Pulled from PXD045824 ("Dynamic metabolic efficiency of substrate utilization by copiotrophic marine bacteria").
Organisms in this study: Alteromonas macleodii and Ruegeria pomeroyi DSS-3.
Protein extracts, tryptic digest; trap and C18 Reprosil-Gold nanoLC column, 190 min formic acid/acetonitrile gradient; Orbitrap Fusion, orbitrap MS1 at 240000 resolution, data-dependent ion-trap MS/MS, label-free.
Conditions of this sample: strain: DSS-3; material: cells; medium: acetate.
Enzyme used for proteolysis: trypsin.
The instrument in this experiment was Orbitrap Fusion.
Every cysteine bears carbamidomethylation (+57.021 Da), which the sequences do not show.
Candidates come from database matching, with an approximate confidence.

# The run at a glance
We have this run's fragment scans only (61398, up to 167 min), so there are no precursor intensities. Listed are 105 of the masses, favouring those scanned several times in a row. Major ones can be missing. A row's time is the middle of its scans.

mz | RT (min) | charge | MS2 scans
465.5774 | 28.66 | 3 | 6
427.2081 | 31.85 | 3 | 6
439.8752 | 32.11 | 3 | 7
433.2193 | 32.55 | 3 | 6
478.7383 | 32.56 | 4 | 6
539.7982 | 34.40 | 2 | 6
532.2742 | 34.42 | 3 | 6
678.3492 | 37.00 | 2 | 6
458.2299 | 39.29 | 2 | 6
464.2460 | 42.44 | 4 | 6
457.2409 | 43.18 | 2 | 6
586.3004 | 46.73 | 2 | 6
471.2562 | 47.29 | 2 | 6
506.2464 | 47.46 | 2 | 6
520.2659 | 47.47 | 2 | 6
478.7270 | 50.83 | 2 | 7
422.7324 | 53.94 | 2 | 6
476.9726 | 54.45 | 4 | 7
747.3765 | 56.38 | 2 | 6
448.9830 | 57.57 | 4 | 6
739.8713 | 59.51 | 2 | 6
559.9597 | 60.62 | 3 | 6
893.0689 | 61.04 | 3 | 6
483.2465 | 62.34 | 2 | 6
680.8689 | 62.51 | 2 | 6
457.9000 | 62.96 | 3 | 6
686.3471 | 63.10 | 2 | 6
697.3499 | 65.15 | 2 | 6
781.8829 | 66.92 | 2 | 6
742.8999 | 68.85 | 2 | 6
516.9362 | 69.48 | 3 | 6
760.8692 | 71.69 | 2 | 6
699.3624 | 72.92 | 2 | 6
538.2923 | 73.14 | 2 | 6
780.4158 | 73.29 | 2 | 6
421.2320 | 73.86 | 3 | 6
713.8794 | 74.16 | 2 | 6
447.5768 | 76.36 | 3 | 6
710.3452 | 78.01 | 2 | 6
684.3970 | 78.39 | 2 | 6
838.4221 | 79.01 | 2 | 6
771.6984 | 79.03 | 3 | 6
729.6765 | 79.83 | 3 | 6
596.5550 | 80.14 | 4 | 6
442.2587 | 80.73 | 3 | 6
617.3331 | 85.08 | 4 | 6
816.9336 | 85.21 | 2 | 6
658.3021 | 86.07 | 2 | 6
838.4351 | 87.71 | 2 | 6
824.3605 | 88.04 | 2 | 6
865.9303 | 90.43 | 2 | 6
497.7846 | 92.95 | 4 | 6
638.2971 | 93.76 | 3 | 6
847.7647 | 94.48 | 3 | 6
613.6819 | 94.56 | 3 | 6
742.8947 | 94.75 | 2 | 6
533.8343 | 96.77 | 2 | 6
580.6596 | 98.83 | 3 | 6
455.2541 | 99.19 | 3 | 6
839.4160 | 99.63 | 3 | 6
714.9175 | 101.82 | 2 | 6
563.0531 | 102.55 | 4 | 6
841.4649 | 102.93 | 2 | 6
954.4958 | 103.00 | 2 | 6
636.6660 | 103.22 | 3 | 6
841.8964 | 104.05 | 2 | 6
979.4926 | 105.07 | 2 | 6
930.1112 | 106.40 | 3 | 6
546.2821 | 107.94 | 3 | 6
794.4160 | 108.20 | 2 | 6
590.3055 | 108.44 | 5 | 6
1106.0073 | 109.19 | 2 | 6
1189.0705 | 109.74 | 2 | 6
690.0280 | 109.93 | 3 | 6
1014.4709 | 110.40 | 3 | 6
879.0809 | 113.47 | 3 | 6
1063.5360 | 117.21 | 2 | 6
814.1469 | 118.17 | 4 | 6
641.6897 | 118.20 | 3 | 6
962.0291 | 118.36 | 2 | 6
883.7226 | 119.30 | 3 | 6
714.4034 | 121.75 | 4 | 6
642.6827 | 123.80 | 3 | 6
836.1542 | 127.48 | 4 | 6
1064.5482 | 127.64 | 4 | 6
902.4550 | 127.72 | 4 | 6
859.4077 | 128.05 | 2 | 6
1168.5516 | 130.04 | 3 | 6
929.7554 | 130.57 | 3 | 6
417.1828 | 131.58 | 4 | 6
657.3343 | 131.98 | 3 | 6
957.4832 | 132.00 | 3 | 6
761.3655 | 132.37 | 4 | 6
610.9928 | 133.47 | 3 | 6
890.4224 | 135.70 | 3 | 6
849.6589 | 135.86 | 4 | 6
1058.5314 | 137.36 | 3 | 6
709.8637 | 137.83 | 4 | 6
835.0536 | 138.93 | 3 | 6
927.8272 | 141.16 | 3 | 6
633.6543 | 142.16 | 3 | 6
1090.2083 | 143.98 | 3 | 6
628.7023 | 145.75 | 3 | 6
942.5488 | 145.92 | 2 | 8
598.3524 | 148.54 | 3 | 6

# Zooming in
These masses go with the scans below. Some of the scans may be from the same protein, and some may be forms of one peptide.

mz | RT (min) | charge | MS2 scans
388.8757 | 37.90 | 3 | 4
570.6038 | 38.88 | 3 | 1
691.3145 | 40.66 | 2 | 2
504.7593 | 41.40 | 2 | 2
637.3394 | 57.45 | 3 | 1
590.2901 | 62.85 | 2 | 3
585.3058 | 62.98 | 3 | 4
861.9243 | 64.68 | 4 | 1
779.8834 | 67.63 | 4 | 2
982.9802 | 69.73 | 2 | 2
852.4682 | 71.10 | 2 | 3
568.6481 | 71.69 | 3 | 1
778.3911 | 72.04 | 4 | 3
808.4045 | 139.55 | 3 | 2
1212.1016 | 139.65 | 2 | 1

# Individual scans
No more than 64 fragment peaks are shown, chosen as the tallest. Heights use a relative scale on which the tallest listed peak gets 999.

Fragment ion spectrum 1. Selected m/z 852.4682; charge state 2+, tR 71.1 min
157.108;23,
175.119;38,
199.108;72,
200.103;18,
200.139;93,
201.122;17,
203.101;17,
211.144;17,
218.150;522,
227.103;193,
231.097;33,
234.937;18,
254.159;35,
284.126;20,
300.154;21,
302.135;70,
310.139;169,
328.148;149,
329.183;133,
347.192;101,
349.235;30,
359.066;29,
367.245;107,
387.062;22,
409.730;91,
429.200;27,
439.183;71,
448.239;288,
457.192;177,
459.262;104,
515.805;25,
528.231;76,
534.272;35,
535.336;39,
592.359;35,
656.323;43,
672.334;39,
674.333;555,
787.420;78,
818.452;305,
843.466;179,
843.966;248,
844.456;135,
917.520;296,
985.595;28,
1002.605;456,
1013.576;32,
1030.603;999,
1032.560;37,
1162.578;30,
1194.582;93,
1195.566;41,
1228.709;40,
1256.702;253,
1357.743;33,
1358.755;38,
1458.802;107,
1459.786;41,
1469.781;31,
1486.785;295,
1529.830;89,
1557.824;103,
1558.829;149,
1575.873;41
Annotation:
218.150 → y2 +AK
347.192 → y3 +E
448.239 → y4 +T
674.333 → y6 +PE
787.420 → y7 +L
254.159 → b2 +RP
367.245 → b3 +L
535.336 → b5 +PA
592.359 → b6 +G
818.452 → b8 +PE
409.730 → b8 2+
917.520 → b9 +V
459.262 → b9 2+
1030.603 → b10 +L
515.805 → b10 2+
1256.702 → b12 +PE
1357.743 → b13 +T
1486.785 → b14 +E
1557.824 → b15 +A
200.139 → y2-H2O
201.122 → y2-NH3
329.183 → y3-H2O
656.323 → y6-H2O
1529.830 → y15-H2O
349.235 → b3-H2O
1013.576 → b10-NH3
1002.605 → a10
1228.709 → a12
1458.802 → a14
843.466 → parent-H2O 2+
199.108 → internal PE-CO
203.101 → internal ET-CO
211.144 → internal PL
227.103 → internal PE
231.097 → internal ET
284.126 → internal GPE
302.135 → internal TEA
310.139 → internal PET-H2O
328.148 → internal PET
457.192 → internal PETE
528.231 → internal PETEA
843.966 → parent-H2O 2+ isotope
1358.755 → b13 isotope
1558.829 → b15 isotope
Assignment: RPLPAGPEVLPETEAK
How sure: 99%
Not ruled out: n/a
Source protein: DUF4177 domain-containing protein (SPO2848, Q5LPK0)

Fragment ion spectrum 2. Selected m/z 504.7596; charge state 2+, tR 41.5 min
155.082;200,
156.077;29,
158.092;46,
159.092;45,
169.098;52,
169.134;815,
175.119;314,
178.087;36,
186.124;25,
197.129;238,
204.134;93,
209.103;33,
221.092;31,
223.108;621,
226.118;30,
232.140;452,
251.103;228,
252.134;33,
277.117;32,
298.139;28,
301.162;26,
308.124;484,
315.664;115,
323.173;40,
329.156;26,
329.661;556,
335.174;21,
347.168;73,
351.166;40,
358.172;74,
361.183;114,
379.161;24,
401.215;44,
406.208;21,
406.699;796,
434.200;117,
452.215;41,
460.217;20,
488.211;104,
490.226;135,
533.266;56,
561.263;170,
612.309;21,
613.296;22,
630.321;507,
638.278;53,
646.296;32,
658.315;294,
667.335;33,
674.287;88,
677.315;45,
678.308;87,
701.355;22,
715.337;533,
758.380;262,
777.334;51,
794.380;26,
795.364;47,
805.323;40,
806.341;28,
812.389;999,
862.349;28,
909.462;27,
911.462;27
Annotation:
175.119 → y1 +R
361.183 → y3 +AD
490.226 → y4 +E
561.263 → y5 +A
658.315 → y6 +P
329.661 → y6 2+
715.337 → y7 +G
358.172 → y7 2+
812.389 → y8 +P
406.699 → y8 2+
911.462 → y9 +V
197.129 → b2 +PV
158.092 → y1-NH3
794.380 → y8-H2O
795.364 → y8-NH3
630.321 → b7-H2O
169.134 → a2
155.082 → internal PG
169.098 → internal PA
226.118 → internal GPA
252.134 → internal PGP
298.139 → internal PAE
323.173 → internal PGPA
452.215 → internal PGPAE
Assignment: PVPGPAEADR
How sure: 99%
Not ruled out: n/a
Source protein: DUF4177 domain-containing protein (SPO2848, Q5LPK0)

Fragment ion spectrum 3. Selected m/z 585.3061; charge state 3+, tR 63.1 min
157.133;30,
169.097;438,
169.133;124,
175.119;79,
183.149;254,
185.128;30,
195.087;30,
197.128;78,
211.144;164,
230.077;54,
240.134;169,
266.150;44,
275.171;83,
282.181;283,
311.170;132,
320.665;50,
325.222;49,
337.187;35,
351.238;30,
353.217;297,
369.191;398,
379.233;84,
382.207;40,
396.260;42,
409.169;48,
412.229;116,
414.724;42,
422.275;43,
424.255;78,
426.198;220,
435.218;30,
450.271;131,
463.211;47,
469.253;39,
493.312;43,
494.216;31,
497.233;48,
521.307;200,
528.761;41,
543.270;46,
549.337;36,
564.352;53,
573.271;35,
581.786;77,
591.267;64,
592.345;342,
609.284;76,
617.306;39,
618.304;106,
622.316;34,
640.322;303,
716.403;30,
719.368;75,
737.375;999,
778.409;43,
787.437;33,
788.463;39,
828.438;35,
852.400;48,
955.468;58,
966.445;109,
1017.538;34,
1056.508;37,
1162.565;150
Annotation:
275.171 → y3 +GAK
412.229 → y4 +H
543.270 → y5 +M
640.322 → y6 +P
320.665 → y6 2+
737.375 → y7 +P
369.191 → y7 2+
852.400 → y8 +D
966.445 → y9 +N
1162.565 → y11 +PV
581.786 → y11 2+
617.306 → y12 2+ +A
169.097 → b2 +AP
240.134 → b3 +A
337.187 → b4 +P
450.271 → b5 +I
521.307 → b6 +A
592.345 → b7 +A
788.463 → b9 +PV
1017.538 → b11 +ND
573.271 → y11-NH3 2+
422.275 → a5
493.312 → a6
564.352 → a7
157.133 → internal IA-CO
169.133 → internal PV-CO
183.149 → internal PI-CO
185.128 → internal IA
195.087 → internal HG
197.128 → internal PV
211.144 → internal PI
230.077 → internal ND
266.150 → internal PAP
282.181 → internal API
311.170 → internal PVN
353.217 → internal APIA
379.233 → internal PAPI
382.207 → internal APVN
426.198 → internal PVND
463.211 → internal PPMH
494.216 → internal PMHGA
549.337 → internal PIAAPV
591.267 → internal PPMHGA
Assignment: APAPIAAPVNDPPMHGAK
How sure: 99%
Not ruled out: n/a
Source protein: DUF4177 domain-containing protein (SPO2848, Q5LPK0)

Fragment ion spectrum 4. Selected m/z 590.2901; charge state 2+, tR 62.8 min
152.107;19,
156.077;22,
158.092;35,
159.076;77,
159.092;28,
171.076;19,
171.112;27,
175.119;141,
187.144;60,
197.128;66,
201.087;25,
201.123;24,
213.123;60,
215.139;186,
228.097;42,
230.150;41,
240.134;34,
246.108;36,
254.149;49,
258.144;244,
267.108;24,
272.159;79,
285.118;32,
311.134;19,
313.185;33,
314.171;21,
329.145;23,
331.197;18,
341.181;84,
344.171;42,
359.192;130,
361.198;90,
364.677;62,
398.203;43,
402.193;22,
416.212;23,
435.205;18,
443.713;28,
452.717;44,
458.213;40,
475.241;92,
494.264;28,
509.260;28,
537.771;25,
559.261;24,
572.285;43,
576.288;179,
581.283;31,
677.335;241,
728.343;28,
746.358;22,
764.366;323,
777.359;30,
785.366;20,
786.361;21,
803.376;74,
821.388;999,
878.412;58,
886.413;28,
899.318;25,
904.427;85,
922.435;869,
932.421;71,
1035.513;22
Annotation:
175.119 → y1 +R
361.198 → y2 +W
475.241 → y3 +N
576.288 → y4 +T
677.335 → y5 +T
764.366 → y6 +S
821.388 → y7 +G
922.435 → y8 +T
1035.513 → y9 +L
258.144 → b3 +SGL
359.192 → b4 +T
416.212 → b5 +G
158.092 → y1-NH3
344.171 → y2-NH3
458.213 → y3-NH3
559.261 → y4-NH3
746.358 → y6-H2O
803.376 → y7-H2O
402.193 → y7-H2O 2+
904.427 → y8-H2O
452.717 → y8-H2O 2+
509.260 → y9-H2O 2+
537.771 → y10-H2O 2+
240.134 → b3-H2O
341.181 → b4-H2O
398.203 → b5-H2O
230.150 → a3
331.197 → a4
581.283 → parent-H2O 2+
159.076 → internal TG
171.112 → internal GL
187.144 → internal LT-CO
197.128 → internal LT-H2O
215.139 → internal LT
228.097 → internal TGS-H2O
246.108 → internal TGS
254.149 → internal GLT-H2O
272.159 → internal GLT
159.092 → imm(W)
Assignment: SGLTGSTTNWR
How sure: 99%
Not ruled out: n/a
Source protein: DUF4177 domain-containing protein (SPO2848, Q5LPK0)

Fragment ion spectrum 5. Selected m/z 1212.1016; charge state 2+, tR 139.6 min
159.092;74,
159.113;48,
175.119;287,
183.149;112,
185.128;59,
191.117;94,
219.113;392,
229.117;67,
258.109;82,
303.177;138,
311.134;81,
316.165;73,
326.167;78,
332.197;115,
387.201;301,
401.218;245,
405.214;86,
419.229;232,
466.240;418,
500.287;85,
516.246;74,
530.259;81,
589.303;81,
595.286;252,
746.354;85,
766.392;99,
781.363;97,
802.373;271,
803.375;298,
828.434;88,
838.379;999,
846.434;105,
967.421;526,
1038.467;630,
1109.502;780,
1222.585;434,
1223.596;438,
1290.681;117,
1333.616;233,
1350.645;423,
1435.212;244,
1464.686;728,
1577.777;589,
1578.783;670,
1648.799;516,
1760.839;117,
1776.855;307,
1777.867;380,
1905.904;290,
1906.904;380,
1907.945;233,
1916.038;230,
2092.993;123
Annotation:
175.119 → y1 +R
303.177 → y2 +Q
466.240 → y3 +Y
595.286 → y4 +E
781.363 → y5 +W
838.379 → y6 +G
967.421 → y7 +E
1038.467 → y8 +A
1109.502 → y9 +A
1222.585 → y10 +L
1350.645 → y11 +Q
1464.686 → y12 +N
1577.777 → y13 +L
1648.799 → y14 +A
1776.855 → y15 +Q
1905.904 → y16 +E
219.113 → b2 +FA
332.197 → b3 +L
419.229 → b4 +S
846.434 → b8
1333.616 → y11-NH3
401.218 → b4-H2O
500.287 → b5-H2O
191.117 → a2
185.128 → internal AL
229.117 → internal VE
258.109 → internal EQ
159.092 → imm(W)
1223.596 → y10 isotope
1578.783 → y13 isotope
1777.867 → y15 isotope
1906.904 → y16 isotope
Assignment: FALSVEQALNQLAAEGWEYQR
How sure: 99%
Not ruled out: n/a
Source protein: DUF4177 domain-containing protein (SPO2848, Q5LPK0)

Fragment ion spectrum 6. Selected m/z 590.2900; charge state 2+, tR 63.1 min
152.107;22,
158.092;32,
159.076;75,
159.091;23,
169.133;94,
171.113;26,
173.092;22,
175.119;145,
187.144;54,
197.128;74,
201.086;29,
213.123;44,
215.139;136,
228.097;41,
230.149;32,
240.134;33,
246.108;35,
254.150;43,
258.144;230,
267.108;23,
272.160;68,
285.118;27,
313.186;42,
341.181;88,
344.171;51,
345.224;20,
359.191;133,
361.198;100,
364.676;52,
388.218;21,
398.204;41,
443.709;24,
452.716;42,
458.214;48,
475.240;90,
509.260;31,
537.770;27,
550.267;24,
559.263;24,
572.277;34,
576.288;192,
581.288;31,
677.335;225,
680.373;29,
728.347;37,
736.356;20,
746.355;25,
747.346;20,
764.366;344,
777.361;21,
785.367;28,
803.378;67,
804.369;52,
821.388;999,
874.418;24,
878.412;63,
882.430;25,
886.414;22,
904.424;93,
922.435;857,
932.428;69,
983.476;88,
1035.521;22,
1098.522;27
Same precursor as scan 4 and at about the same time. Shared peaks include that scan's y2, y3, y4, y5, y6, y7, y8 and y9.
Annotation:
175.119 → y1 +R
361.198 → y2 +W
475.240 → y3 +N
576.288 → y4 +T
677.335 → y5 +T
764.366 → y6 +S
821.388 → y7 +G
922.435 → y8 +T
1035.521 → y9 +L
258.144 → b3 +SGL
359.191 → b4 +T
158.092 → y1-NH3
344.171 → y2-NH3
458.214 → y3-NH3
559.263 → y4-NH3
746.355 → y6-H2O
747.346 → y6-NH3
803.378 → y7-H2O
804.369 → y7-NH3
904.424 → y8-H2O
452.716 → y8-H2O 2+
509.260 → y9-H2O 2+
537.770 → y10-H2O 2+
240.134 → b3-H2O
341.181 → b4-H2O
398.204 → b5-H2O
230.149 → a3
581.288 → parent-H2O 2+
159.076 → internal TG
171.113 → internal GL
187.144 → internal LT-CO
197.128 → internal LT-H2O
215.139 → internal LT
228.097 → internal TGS-H2O
246.108 → internal TGS
254.150 → internal GLT-H2O
272.160 → internal GLT
159.091 → imm(W)
Assignment: SGLTGSTTNWR
How sure: 99%
Not ruled out: n/a
Source protein: DUF4177 domain-containing protein (SPO2848, Q5LPK0)

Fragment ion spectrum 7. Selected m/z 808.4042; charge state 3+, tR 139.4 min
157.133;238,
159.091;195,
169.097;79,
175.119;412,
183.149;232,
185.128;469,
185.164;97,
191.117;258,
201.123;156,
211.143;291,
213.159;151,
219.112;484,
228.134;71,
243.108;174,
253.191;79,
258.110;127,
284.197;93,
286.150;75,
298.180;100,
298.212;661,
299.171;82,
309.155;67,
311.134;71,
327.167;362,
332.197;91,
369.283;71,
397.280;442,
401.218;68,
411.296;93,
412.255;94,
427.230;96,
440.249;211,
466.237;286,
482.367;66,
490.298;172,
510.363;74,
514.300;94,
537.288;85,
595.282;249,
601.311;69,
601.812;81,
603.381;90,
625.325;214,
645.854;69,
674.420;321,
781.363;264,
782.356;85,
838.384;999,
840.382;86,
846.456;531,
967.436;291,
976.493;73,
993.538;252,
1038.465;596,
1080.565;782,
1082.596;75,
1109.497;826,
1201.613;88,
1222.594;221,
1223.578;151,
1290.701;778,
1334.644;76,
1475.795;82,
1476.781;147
The same neutral mass as scan 5, at another charge and at about the same time. Shared peaks include scan 5's y3, y4, y5, y6, y7, y8, y9 and y10.
Annotation:
175.119 → y1 +R
466.237 → y3 +YQ
595.282 → y4 +E
781.363 → y5 +W
838.384 → y6 +G
967.436 → y7 +E
1038.465 → y8 +A
1109.497 → y9 +A
1222.594 → y10 +L
219.112 → b2 +FA
332.197 → b3 +L
1201.613 → b11
286.150 → y2-NH3
401.218 → b4-H2O
191.117 → a2
258.110 → internal AEG
299.171 → internal ALN
427.230 → internal QALN
159.091 → imm(W)
Assignment: FALSVEQALNQLAAEGWEYQR
How sure: 99%
Not ruled out: n/a
Source protein: DUF4177 domain-containing protein (SPO2848, Q5LPK0)

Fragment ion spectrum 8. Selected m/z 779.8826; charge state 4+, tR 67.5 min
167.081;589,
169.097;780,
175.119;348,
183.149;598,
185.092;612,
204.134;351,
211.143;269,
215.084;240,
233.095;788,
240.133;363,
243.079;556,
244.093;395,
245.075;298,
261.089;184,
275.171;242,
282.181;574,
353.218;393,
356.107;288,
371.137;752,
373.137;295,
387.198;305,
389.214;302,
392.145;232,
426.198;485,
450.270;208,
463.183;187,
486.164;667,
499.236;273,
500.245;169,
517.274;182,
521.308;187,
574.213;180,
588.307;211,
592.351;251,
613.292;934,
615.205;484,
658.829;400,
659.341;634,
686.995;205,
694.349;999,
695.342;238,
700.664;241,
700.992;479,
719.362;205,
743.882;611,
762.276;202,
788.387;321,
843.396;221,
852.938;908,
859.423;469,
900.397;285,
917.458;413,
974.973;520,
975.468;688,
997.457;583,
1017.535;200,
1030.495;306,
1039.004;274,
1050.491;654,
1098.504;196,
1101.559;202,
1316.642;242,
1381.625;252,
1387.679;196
Against scan 3, this peptide measures about 1362.60 Da heavier. The peaks in common include that scan's b2, b3, b5, b6, b7 and b11. Moved by the same mass, divided by the ion's charge: that scan's y7 2+ to 1050.491 (y20 2+ here).
Annotation:
175.119 → y1 +R
387.198 → y3 +PD
613.292 → y5 +PE
900.397 → y8 +SAE
997.457 → y9 +P
499.236 → y9 2+
1098.504 → y10 +T
1381.625 → y13 +PAD
1050.491 → y20 2+
700.664 → y20 3+
169.097 → b2 +AP
240.133 → b3 +A
450.270 → b5 +PI
521.308 → b6 +A
592.351 → b7 +A
1017.535 → b11
282.181 → internal API
353.218 → internal APIA
426.198 → internal PVND
700.992 → y20 3+ isotope
Assignment: APAPIAAPVNDPPMHGAKPADTPSAEPEPDR
How sure: 90%
Not ruled out: n/a
Source protein: DUF4177 domain-containing protein (SPO2848, Q5LPK0)
Another precursor seems to contribute: EMQDEFAVASQNKAEAAQNAGK (3+, m/z 779.70): y2 204.134, b2 261.089, y3 275.171, y4 389.214, y5 517.274, y6 588.307, y8 788.387, y9 859.423, y11 1101.559

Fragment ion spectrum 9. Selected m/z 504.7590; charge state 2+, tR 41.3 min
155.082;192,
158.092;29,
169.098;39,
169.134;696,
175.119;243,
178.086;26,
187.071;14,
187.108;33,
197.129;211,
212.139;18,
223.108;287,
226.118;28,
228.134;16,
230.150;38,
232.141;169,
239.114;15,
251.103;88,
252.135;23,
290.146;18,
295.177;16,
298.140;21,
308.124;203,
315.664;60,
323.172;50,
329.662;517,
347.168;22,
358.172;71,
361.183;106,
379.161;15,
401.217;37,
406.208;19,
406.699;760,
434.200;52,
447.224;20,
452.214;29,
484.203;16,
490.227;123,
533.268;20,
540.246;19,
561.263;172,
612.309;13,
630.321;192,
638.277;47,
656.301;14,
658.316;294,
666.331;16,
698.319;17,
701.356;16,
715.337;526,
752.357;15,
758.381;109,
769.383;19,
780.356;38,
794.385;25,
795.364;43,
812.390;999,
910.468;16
Same precursor as scan 2 and at about the same time. The peaks in common include that scan's y4, y5, y6, y6 2+, y7, y7 2+, y8 and y8 2+.
Annotation:
175.119 → y1 +R
290.146 → y2 +D
361.183 → y3 +A
490.227 → y4 +E
561.263 → y5 +A
658.316 → y6 +P
329.662 → y6 2+
715.337 → y7 +G
358.172 → y7 2+
812.390 → y8 +P
406.699 → y8 2+
197.129 → b2 +PV
158.092 → y1-NH3
794.385 → y8-H2O
795.364 → y8-NH3
447.224 → y9-H2O 2+
630.321 → b7-H2O
701.356 → b8-H2O
169.134 → a2
155.082 → internal PG
169.098 → internal PA
187.071 → internal AD
226.118 → internal GPA
252.135 → internal PGP
298.140 → internal PAE
323.172 → internal PGPA
452.214 → internal PGPAE
484.203 → internal PAEAD
Assignment: PVPGPAEADR
How sure: 99%
Not ruled out: n/a
Source protein: DUF4177 domain-containing protein (SPO2848, Q5LPK0)

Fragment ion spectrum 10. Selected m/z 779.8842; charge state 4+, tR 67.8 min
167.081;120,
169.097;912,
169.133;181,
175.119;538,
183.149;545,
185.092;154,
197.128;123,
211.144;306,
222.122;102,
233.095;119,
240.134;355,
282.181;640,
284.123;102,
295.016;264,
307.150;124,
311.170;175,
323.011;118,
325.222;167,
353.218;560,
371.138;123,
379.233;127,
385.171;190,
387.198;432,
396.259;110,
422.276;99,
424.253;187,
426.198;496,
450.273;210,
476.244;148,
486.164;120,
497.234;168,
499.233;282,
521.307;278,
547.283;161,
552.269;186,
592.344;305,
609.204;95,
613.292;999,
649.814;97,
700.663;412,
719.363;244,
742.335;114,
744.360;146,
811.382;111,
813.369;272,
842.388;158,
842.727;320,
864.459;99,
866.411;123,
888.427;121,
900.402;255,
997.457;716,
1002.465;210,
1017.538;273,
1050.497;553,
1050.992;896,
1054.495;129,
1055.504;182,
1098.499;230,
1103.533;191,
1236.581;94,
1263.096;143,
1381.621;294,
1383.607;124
Same precursor as scan 8 and at about the same time. The peaks in common include that scan's y5, y8, y9, y9 2+, y10, y13, y20 2+ and y20 3+.
Annotation:
175.119 → y1 +R
387.198 → y3 +PD
613.292 → y5 +PE
307.150 → y5 2+
742.335 → y6 +E
813.369 → y7 +A
900.402 → y8 +S
997.457 → y9 +P
499.233 → y9 2+
1098.499 → y10 +T
1381.621 → y13 +PAD
1050.497 → y20 2+
700.663 → y20 3+
1263.096 → y24 2+
842.388 → y24 3+
169.097 → b2 +AP
240.134 → b3 +A
450.273 → b5 +PI
521.307 → b6 +A
592.344 → b7 +A
1017.538 → b11
222.122 → b3-H2O
422.276 → a5
167.081 → internal PS-H2O
169.133 → internal PV-CO
183.149 → internal PI-CO
185.092 → internal PS
197.128 → internal PV
211.144 → internal PI
282.181 → internal API
284.123 → internal PAD
311.170 → internal PVN
353.218 → internal APIA
379.233 → internal PAPI
385.171 → internal PADT
426.198 → internal PVND
842.727 → y24 3+ isotope
1050.992 → y20 2+ isotope
Assignment: APAPIAAPVNDPPMHGAKPADTPSAEPEPDR
How sure: 99%
Not ruled out: n/a
Source protein: DUF4177 domain-containing protein (SPO2848, Q5LPK0)

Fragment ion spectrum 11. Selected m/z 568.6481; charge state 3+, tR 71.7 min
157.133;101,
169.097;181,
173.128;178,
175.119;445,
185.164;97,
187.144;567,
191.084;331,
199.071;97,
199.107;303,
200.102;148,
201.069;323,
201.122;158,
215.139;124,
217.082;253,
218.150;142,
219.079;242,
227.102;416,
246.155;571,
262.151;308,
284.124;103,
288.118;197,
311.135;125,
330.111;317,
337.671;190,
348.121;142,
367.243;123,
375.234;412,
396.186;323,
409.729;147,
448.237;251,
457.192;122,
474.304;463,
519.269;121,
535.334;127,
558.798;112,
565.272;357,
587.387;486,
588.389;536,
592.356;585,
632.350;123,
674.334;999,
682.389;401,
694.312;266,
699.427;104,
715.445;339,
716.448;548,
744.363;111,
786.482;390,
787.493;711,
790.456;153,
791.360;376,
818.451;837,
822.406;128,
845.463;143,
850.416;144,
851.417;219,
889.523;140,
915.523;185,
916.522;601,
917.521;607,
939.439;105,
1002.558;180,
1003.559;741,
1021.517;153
The same neutral mass as scan 1, at another charge. The peaks in common include that scan's b5, b6, b8, b8 2+, b9, y2, y4 and y6.
Annotation:
218.150 → y2 +AK
448.237 → y4 +TE
674.334 → y6 +PE
337.671 → y6 2+
367.243 → b3 +RPL
535.334 → b5 +PA
592.356 → b6 +G
818.451 → b8 +PE
409.729 → b8 2+
917.521 → b9 +V
201.122 → y2-NH3
175.119 → b3-H2O 2+
790.456 → a8
889.523 → a9
284.124 → internal GPE
457.192 → internal PETE
Assignment: RPLPAGPEVLPETEAK
How sure: 99%
Not ruled out: n/a
Source protein: DUF4177 domain-containing protein (SPO2848, Q5LPK0)

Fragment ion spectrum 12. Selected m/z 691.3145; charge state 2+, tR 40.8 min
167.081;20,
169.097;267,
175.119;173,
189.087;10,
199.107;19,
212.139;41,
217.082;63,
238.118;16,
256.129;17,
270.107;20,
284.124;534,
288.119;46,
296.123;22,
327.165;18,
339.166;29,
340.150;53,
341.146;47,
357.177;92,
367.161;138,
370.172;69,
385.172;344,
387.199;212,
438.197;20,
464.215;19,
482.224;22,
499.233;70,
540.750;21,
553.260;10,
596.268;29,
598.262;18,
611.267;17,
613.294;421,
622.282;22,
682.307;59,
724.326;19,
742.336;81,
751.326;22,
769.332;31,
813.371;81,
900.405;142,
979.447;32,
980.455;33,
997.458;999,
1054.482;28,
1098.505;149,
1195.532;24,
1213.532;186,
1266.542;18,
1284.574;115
Compared with scan 8, this peptide measures about 1734.89 Da lighter. The peaks in common include scan 8's y1, y3, y5, y8, y9, y9 2+ and y10.
Annotation:
175.119 → y1 +R
387.199 → y3 +PD
613.294 → y5 +PE
742.336 → y6 +E
813.371 → y7 +A
900.405 → y8 +S
997.458 → y9 +P
499.233 → y9 2+
1098.505 → y10 +T
1213.532 → y11 +D
1284.574 → y12 +A
169.097 → b2 +PA
284.124 → b3 +D
385.172 → b4 +T
482.224 → b5 +P
769.332 → b8 +SAE
370.172 → y3-NH3
596.268 → y5-NH3
724.326 → y6-H2O
979.447 → y9-H2O
540.750 → y10-H2O 2+
1195.532 → y11-H2O
598.262 → y11-H2O 2+
367.161 → b4-H2O
464.215 → b5-H2O
622.282 → b7-H2O
751.326 → b8-H2O
256.129 → a3
357.177 → a4
682.307 → parent-H2O 2+
189.087 → internal DT-CO
199.107 → internal TP
217.082 → internal DT
270.107 → internal ADT-H2O
288.119 → internal ADT
611.267 → internal PSAEPE
980.455 → y9-H2O isotope
Assignment: PADTPSAEPEPDR
How sure: 99%
Not ruled out: n/a
Source protein: DUF4177 domain-containing protein (SPO2848, Q5LPK0)

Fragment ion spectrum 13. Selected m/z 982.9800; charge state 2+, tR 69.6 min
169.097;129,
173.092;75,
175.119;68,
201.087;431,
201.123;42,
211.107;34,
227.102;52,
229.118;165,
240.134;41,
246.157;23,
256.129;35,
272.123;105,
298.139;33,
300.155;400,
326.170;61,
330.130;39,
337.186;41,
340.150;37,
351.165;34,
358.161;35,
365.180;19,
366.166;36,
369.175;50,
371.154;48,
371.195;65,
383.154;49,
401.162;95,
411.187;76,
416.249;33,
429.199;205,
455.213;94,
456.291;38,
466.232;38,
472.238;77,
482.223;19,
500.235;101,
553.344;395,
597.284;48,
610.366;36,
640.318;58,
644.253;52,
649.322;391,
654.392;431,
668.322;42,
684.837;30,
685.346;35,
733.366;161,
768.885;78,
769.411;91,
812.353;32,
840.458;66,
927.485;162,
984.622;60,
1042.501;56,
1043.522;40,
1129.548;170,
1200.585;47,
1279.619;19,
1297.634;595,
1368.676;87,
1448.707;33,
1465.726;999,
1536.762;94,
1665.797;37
Annotation:
175.119 → y1 +R
246.157 → y2 +A
456.291 → y4 +PL
553.344 → y5 +P
654.392 → y6 +T
769.411 → y7 +D
840.458 → y8 +A
927.485 → y9 +S
1129.548 → y11 +SD
1200.585 → y12 +A
1297.634 → y13 +P
649.322 → y13 2+
1368.676 → y14 +A
684.837 → y14 2+
1465.726 → y15 +P
733.366 → y15 2+
1536.762 → y16 +A
768.885 → y16 2+
1665.797 → y17 +E
201.087 → b2 +AE
300.155 → b3 +V
429.199 → b4 +E
500.235 → b5 +A
597.284 → b6 +P
668.322 → b7 +A
1279.619 → y13-H2O
640.318 → y13-H2O 2+
1448.707 → y15-NH3
411.187 → b4-H2O
482.223 → b5-H2O
173.092 → a2
472.238 → a5
169.097 → internal AP
201.123 → internal EV-CO
211.107 → internal EV-H2O
229.118 → internal EV
240.134 → internal APA
256.129 → internal PAS
298.139 → internal EAP
337.186 → internal APAP
340.150 → internal EVE-H2O
358.161 → internal EVE
369.175 → internal EAPA
371.154 → internal PASD
Assignment: AEVEAPAPASDSADTPPLAR
How sure: 99%
Not ruled out: n/a
Source protein: DUF4177 domain-containing protein (SPO2848, Q5LPK0)

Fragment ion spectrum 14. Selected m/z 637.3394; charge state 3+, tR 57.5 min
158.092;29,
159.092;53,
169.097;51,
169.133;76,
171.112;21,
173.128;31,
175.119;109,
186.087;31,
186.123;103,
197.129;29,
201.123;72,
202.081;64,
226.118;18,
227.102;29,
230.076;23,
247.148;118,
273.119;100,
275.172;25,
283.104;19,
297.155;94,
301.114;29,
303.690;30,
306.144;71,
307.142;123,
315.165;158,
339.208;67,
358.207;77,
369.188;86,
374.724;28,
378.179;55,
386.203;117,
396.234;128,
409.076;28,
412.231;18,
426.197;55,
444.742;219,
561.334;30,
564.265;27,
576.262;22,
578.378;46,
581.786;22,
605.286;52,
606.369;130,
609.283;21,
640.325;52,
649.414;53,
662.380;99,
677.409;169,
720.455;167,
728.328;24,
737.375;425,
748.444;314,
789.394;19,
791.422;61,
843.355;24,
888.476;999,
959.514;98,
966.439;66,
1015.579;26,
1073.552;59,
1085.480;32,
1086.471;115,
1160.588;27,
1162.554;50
Compared with scan 3, this peptide measures about 156.10 Da heavier. The peaks in common include that scan's y3, y4, y6, y7, y7 2+, y9, y11 and y11 2+. Moved by the same mass: that scan's b3 to 396.234 (b4 here), b5 to 606.369 (b6 here), b6 to 677.409 (b7 here), b7 to 748.444 (b8 here).
Annotation:
275.172 → y3 +GAK
412.231 → y4 +H
640.325 → y6 +PM
737.375 → y7 +P
369.188 → y7 2+
966.439 → y9 +ND
1162.554 → y11 +PV
581.786 → y11 2+
396.234 → b4
247.148 → b5 2+ +P
606.369 → b6 +I
303.690 → b6 2+
677.409 → b7 +A
339.208 → b7 2+
748.444 → b8 +A
374.724 → b8 2+
201.123 → y2-NH3
578.378 → a6
649.414 → a7
720.455 → a8
426.197 → internal PVND
Assignment: RAPAPIAAPVNDPPMHGAK
How sure: 99%
Not ruled out: n/a
Source protein: DUF4177 domain-containing protein (SPO2848, Q5LPK0)
Another precursor seems to contribute: LSNAPETTALTR (2+, m/z 637.34): y1 175.119, b3 315.165, b4 386.203, y5 561.334, y6 662.380, y7 791.422, y8 888.476, y9 959.514, y10 1073.552, y11 1160.588

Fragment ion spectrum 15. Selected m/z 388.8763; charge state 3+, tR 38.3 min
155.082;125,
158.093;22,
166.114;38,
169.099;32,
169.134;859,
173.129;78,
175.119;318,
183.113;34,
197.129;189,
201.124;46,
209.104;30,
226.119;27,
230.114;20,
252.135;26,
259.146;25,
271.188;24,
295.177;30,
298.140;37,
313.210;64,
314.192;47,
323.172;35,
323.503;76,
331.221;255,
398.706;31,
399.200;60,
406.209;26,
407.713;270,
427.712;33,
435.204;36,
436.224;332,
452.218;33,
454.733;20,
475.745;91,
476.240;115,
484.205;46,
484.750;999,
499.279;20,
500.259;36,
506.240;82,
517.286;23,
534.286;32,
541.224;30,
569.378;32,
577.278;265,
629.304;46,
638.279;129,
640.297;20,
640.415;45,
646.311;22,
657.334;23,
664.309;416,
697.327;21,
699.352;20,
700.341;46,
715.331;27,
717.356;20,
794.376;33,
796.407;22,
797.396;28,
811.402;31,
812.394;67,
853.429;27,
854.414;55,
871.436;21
Against scan 2, this peptide measures about 156.10 Da heavier. Shared peaks include scan 2's b2 and y1. Shifted by that mass, divided by the ion's charge: that scan's y3 to 517.286 (y4 here), y6 2+ to 407.713 (y7 2+ here), y7 to 871.436 (y8 here), y7 2+ to 436.224 (y8 2+ here), y8 2+ to 484.750 (y9 2+ here).
Annotation:
175.119 → y1 +R
331.221 → y2 +R
166.114 → y2 2+
517.286 → y4 +AD
259.146 → y4 2+
407.713 → y7 2+ +PAE
871.436 → y8 +G
436.224 → y8 2+
484.750 → y9 2+ +P
323.503 → y9 3+
534.286 → y10 2+ +V
197.129 → b2 +PV
158.093 → y1-NH3
313.210 → y2-H2O
314.192 → y2-NH3
499.279 → y4-H2O
500.259 → y4-NH3
629.304 → y5-NH3
699.352 → y6-H2O
700.341 → y6-NH3
796.407 → y7-H2O
797.396 → y7-NH3
398.706 → y7-H2O 2+
399.200 → y7-NH3 2+
853.429 → y8-H2O
854.414 → y8-NH3
427.712 → y8-NH3 2+
475.745 → y9-H2O 2+
476.240 → y9-NH3 2+
169.134 → a2
155.082 → internal PG
169.099 → internal PA
226.119 → internal GPA
252.135 → internal PGP
298.140 → internal PAE
323.172 → internal PGPA
452.218 → internal PGPAE
484.205 → internal PAEAD
Assignment: PVPGPAEADRR
How sure: 99%
Not ruled out: n/a
Source protein: DUF4177 domain-containing protein (SPO2848, Q5LPK0)

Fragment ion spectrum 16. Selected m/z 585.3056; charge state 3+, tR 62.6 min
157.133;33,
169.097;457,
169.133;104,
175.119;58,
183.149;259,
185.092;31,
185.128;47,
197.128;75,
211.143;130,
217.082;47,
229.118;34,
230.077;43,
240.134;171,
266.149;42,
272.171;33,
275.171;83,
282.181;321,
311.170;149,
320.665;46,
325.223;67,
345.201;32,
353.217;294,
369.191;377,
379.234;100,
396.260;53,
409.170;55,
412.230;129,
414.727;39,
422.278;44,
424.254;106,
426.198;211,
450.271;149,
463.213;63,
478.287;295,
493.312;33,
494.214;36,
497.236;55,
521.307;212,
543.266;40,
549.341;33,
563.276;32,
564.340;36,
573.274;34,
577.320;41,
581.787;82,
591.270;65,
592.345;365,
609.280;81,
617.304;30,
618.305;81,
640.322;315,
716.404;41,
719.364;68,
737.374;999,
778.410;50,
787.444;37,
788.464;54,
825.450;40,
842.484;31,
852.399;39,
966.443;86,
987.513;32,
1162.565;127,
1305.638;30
Same precursor as scan 3. The peaks in common include scan 3's y6 2+, y7, y7 2+, y8, y9, y11, y11 2+ and y12 2+.
Annotation:
275.171 → y3 +GAK
412.230 → y4 +H
543.266 → y5 +M
640.322 → y6 +P
320.665 → y6 2+
737.374 → y7 +P
369.191 → y7 2+
852.399 → y8 +D
966.443 → y9 +N
1162.565 → y11 +PV
581.787 → y11 2+
617.304 → y12 2+ +A
169.097 → b2 +AP
240.134 → b3 +A
450.271 → b5 +PI
521.307 → b6 +A
592.345 → b7 +A
788.464 → b9 +PV
573.274 → y11-NH3 2+
422.278 → a5
493.312 → a6
157.133 → internal IA-CO
169.133 → internal PV-CO
183.149 → internal PI-CO
185.128 → internal IA
197.128 → internal PV
211.143 → internal PI
230.077 → internal ND
266.149 → internal PAP
282.181 → internal API
311.170 → internal PVN
353.217 → internal APIA
379.234 → internal PAPI
426.198 → internal PVND
463.213 → internal PPMH
494.214 → internal PMHGA
549.341 → internal PIAAPV
591.270 → internal PPMHGA
Assignment: APAPIAAPVNDPPMHGAK
How sure: 98%
Not ruled out: n/a
Source protein: DUF4177 domain-containing protein (SPO2848, Q5LPK0)

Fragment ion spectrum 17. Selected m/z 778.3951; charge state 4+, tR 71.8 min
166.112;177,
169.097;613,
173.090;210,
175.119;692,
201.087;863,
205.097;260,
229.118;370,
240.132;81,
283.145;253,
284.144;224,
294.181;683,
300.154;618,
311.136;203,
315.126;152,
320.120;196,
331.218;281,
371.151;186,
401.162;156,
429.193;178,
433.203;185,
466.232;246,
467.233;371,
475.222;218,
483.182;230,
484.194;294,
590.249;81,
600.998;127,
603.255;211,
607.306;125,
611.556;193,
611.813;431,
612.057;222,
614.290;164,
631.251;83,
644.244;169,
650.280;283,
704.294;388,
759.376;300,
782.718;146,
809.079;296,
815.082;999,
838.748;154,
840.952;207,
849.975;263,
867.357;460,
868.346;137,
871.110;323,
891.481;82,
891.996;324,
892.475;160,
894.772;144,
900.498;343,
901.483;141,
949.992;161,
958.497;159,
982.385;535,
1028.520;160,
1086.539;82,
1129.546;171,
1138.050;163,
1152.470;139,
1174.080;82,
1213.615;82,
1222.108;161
Compared with scan 13, the neutral mass is about 1145.61 Da heavier. The peaks in common include scan 13's b2, b3, b4 and y1. Shifted by that mass, divided by the ion's charge: scan 13's y13 2+ to 1222.108 (y24 2+ here).
Annotation:
175.119 → y1 +R
331.218 → y2 +R
166.112 → y2 2+
849.975 → y16 2+
900.498 → y17 2+ +T
782.718 → y23 3+
1222.108 → y24 2+ +P
815.082 → y24 3+
838.748 → y25 3+ +A
871.110 → y26 3+ +P
201.087 → b2 +AE
300.154 → b3 +V
429.193 → b4 +E
840.952 → y16-H2O 2+
891.481 → y17-H2O 2+
891.996 → y17-NH3 2+
1028.520 → y20-NH3 2+
1129.546 → y22-NH3 2+
1213.615 → y24-NH3 2+
173.090 → a2
240.132 → internal APA
294.181 → internal PVP
Assignment: AEVEAPAPASDSADTPPLARPVPGPAEADRR
How sure: 90%
Not ruled out: n/a
Source protein: DUF4177 domain-containing protein (SPO2848, Q5LPK0)

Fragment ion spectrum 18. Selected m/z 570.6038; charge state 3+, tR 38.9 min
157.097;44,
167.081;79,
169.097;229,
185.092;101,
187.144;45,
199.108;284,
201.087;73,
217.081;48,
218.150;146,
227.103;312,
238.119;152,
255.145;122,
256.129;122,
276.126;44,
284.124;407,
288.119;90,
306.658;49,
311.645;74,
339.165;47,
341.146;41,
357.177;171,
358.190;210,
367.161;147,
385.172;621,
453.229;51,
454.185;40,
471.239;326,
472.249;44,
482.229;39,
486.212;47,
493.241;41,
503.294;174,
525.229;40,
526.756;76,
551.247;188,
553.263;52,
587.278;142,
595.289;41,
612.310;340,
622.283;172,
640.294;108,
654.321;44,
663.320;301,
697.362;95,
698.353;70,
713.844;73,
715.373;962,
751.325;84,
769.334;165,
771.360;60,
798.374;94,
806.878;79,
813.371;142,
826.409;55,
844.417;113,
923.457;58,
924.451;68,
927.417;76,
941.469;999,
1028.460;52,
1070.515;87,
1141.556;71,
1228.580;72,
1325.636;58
Against scan 12, this peptide measures about 328.18 Da heavier. The peaks in common include that scan's b2, b3, b4, b5 and b8. Moved by the same mass: that scan's y1 to 503.294 (y4 here), y3 to 715.373 (y6 here), y5 to 941.469 (y8 here), y6 to 1070.515 (y9 here), y7 to 1141.556 (y10 here).
Annotation:
218.150 → y2 +AK
503.294 → y4 +RE
715.373 → y6 +PD
358.190 → y6 2+
844.417 → y7 +E
941.469 → y8 +P
471.239 → y8 2+
1070.515 → y9 +E
1141.556 → y10 +A
1228.580 → y11 +S
1325.636 → y12 +P
663.320 → y12 2+
713.844 → y13 2+ +T
771.360 → y14 2+ +D
806.878 → y15 2+ +A
169.097 → b2 +PA
284.124 → b3 +D
385.172 → b4 +T
482.229 → b5 +P
640.294 → b7 +SA
769.334 → b8 +E
697.362 → y6-H2O
698.353 → y6-NH3
826.409 → y7-H2O
923.457 → y8-H2O
526.756 → y9-H2O 2+
654.321 → y12-H2O 2+
367.161 → b4-H2O
551.247 → b6-H2O
622.283 → b7-H2O
751.325 → b8-H2O
256.129 → a3
357.177 → a4
157.097 → internal PS-CO
167.081 → internal PS-H2O
185.092 → internal PS
199.108 → internal TP
201.087 → internal AE
217.081 → internal DT
227.103 → internal EP
288.119 → internal ADT
Assignment: PADTPSAEPEPDREAK
How sure: 99%
Not ruled out: n/a
Source protein: DUF4177 domain-containing protein (SPO2848, Q5LPK0)

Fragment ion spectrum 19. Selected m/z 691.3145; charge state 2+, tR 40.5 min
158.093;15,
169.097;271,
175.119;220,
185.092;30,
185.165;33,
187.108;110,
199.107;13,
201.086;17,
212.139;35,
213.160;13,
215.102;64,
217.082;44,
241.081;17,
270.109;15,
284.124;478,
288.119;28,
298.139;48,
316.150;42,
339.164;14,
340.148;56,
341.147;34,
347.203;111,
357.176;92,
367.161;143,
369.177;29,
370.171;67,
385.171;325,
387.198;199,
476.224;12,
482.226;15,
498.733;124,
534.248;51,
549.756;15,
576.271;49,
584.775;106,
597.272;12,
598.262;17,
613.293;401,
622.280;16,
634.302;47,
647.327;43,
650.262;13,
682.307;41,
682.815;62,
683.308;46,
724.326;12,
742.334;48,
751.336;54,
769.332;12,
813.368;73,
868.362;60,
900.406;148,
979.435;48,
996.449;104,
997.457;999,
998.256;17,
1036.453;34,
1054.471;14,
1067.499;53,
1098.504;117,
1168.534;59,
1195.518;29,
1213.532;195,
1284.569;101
The same precursor as scan 12 and at about the same time. The peaks in common include that scan's y5, y6, y7, y8, y9, y10, y11 and y12.
Annotation:
175.119 → y1 +R
387.198 → y3 +PD
613.293 → y5 +PE
742.334 → y6 +E
813.368 → y7 +A
900.406 → y8 +S
997.457 → y9 +P
1098.504 → y10 +T
549.756 → y10 2+
1213.532 → y11 +D
1284.569 → y12 +A
169.097 → b2 +PA
284.124 → b3 +D
385.171 → b4 +T
482.226 → b5 +P
769.332 → b8 +SAE
158.093 → y1-NH3
370.171 → y3-NH3
724.326 → y6-H2O
1195.518 → y11-H2O
598.262 → y11-H2O 2+
367.161 → b4-H2O
622.280 → b7-H2O
357.176 → a4
682.307 → parent-H2O 2+
185.092 → internal PS
199.107 → internal TP
201.086 → internal AE
217.082 → internal DT
270.109 → internal ADT-H2O
288.119 → internal ADT
298.139 → internal AEP
682.815 → parent-H2O 2+ isotope
Assignment: PADTPSAEPEPDR
How sure: 99%
Not ruled out: n/a
Source protein: DUF4177 domain-containing protein (SPO2848, Q5LPK0)

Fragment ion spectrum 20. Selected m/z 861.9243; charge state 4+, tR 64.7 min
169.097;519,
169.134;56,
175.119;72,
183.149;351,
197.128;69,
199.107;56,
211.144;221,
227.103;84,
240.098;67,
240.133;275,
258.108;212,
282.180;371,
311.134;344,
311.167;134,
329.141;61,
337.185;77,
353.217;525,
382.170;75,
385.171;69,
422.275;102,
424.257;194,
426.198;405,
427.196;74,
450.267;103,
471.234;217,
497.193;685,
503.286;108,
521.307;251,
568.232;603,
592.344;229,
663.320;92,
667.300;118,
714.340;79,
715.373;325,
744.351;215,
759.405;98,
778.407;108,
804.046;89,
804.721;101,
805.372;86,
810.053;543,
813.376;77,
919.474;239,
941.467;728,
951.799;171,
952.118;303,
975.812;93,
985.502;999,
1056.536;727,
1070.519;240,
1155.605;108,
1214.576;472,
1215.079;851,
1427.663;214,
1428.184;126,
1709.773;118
Against scan 10, the neutral mass is about 328.16 Da heavier. Shared peaks include scan 10's b2, b3, b5, b6 and b7. Moved by the same mass, divided by the ion's charge: scan 10's y1 to 503.286 (y4 here), y3 to 715.373 (y6 here), y5 to 941.467 (y8 here), y5 2+ to 471.234 (y8 2+ here), y6 to 1070.519 (y9 here).
Annotation:
503.286 → y4
715.373 → y6 +PD
941.467 → y8 +PE
471.234 → y8 2+
1070.519 → y9 +E
663.320 → y12 2+ +PSA
1709.773 → y16
1214.576 → y23 2+
810.053 → y23 3+
951.799 → y27 3+
169.097 → b2 +AP
240.133 → b3 +A
337.185 → b4 +P
450.267 → b5 +I
521.307 → b6 +A
592.344 → b7 +A
422.275 → a5
282.180 → internal API
353.217 → internal APIA
385.171 → internal PADT
426.198 → internal PVND
1215.079 → y23 2+ isotope
Assignment: APAPIAAPVNDPPMHGAKPADTPSAEPEPDREAK
How sure: 90%
Not ruled out: n/a
Source protein: DUF4177 domain-containing protein (SPO2848, Q5LPK0)

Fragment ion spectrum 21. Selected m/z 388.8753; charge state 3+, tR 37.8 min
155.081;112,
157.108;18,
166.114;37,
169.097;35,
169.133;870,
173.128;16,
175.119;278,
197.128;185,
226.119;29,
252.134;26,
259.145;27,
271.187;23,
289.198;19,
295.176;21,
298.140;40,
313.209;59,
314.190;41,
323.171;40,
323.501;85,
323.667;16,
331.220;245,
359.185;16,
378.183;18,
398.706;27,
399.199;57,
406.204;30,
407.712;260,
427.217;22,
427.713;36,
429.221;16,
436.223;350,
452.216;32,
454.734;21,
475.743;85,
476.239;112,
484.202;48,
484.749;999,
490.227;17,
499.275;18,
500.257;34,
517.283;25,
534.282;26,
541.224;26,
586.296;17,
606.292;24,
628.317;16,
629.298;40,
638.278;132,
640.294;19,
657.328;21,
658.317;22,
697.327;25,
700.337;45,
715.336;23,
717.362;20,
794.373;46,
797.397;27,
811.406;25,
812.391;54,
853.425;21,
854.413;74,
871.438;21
Same precursor as scan 15. The peaks in common include that scan's y4, y4 2+, y7 2+, y8, y8 2+, y9 2+, y9 3+ and y10 2+.
Annotation:
175.119 → y1 +R
331.220 → y2 +R
166.114 → y2 2+
517.283 → y4 +AD
259.145 → y4 2+
323.667 → y5 2+ +E
717.362 → y6 +A
359.185 → y6 2+
407.712 → y7 2+ +P
871.438 → y8 +G
436.223 → y8 2+
484.749 → y9 2+ +P
323.501 → y9 3+
534.282 → y10 2+ +V
197.128 → b2 +PV
157.108 → y1-H2O
313.209 → y2-H2O
314.190 → y2-NH3
429.221 → y3-NH3
499.275 → y4-H2O
500.257 → y4-NH3
628.317 → y5-H2O
629.298 → y5-NH3
700.337 → y6-NH3
398.706 → y7-H2O 2+
399.199 → y7-NH3 2+
853.425 → y8-H2O
854.413 → y8-NH3
427.217 → y8-H2O 2+
427.713 → y8-NH3 2+
475.743 → y9-H2O 2+
476.239 → y9-NH3 2+
169.133 → a2
155.081 → internal PG
169.097 → internal PA
226.119 → internal GPA
252.134 → internal PGP
298.140 → internal PAE
323.171 → internal PGPA
452.216 → internal PGPAE
484.202 → internal PAEAD
Assignment: PVPGPAEADRR
How sure: 99%
Not ruled out: n/a
Source protein: DUF4177 domain-containing protein (SPO2848, Q5LPK0)

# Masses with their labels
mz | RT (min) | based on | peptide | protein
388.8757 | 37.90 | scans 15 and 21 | PVPGPAEADRR | DUF4177 domain-containing protein (Q5LPK0)
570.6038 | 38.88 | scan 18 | PADTPSAEPEPDREAK | DUF4177 domain-containing protein (Q5LPK0)
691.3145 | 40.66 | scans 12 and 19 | PADTPSAEPEPDR | DUF4177 domain-containing protein (Q5LPK0)
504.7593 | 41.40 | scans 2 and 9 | PVPGPAEADR | DUF4177 domain-containing protein (Q5LPK0)
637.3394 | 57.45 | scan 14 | RAPAPIAAPVNDPPMHGAK | DUF4177 domain-containing protein (Q5LPK0)
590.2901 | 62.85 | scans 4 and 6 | SGLTGSTTNWR | DUF4177 domain-containing protein (Q5LPK0)
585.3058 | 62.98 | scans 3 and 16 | APAPIAAPVNDPPMHGAK | DUF4177 domain-containing protein (Q5LPK0)
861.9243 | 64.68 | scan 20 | APAPIAAPVNDPPMHGAKPADTPSAEPEPDREAK | DUF4177 domain-containing protein (Q5LPK0)
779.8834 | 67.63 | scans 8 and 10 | APAPIAAPVNDPPMHGAKPADTPSAEPEPDR | DUF4177 domain-containing protein (Q5LPK0)
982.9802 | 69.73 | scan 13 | AEVEAPAPASDSADTPPLAR | DUF4177 domain-containing protein (Q5LPK0)
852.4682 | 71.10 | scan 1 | RPLPAGPEVLPETEAK | DUF4177 domain-containing protein (Q5LPK0)
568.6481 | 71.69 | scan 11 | RPLPAGPEVLPETEAK | DUF4177 domain-containing protein (Q5LPK0)
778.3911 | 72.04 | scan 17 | AEVEAPAPASDSADTPPLARPVPGPAEADRR | DUF4177 domain-containing protein (Q5LPK0)
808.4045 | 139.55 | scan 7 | FALSVEQALNQLAAEGWEYQR | DUF4177 domain-containing protein (Q5LPK0)
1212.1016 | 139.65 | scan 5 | FALSVEQALNQLAAEGWEYQR | DUF4177 domain-containing protein (Q5LPK0)

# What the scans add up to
- Scans 1, 2, 3, 4, 5, 6, 7, 8, 9, 10, 11, 12, 13, 14, 15, 16, 17, 18, 19, 20 and 21: 13 peptides of DUF4177 domain-containing protein (SPO2848, Q5LPK0). These scans cover residues 44-64, 74-84 and 91-171 of its 175 residues.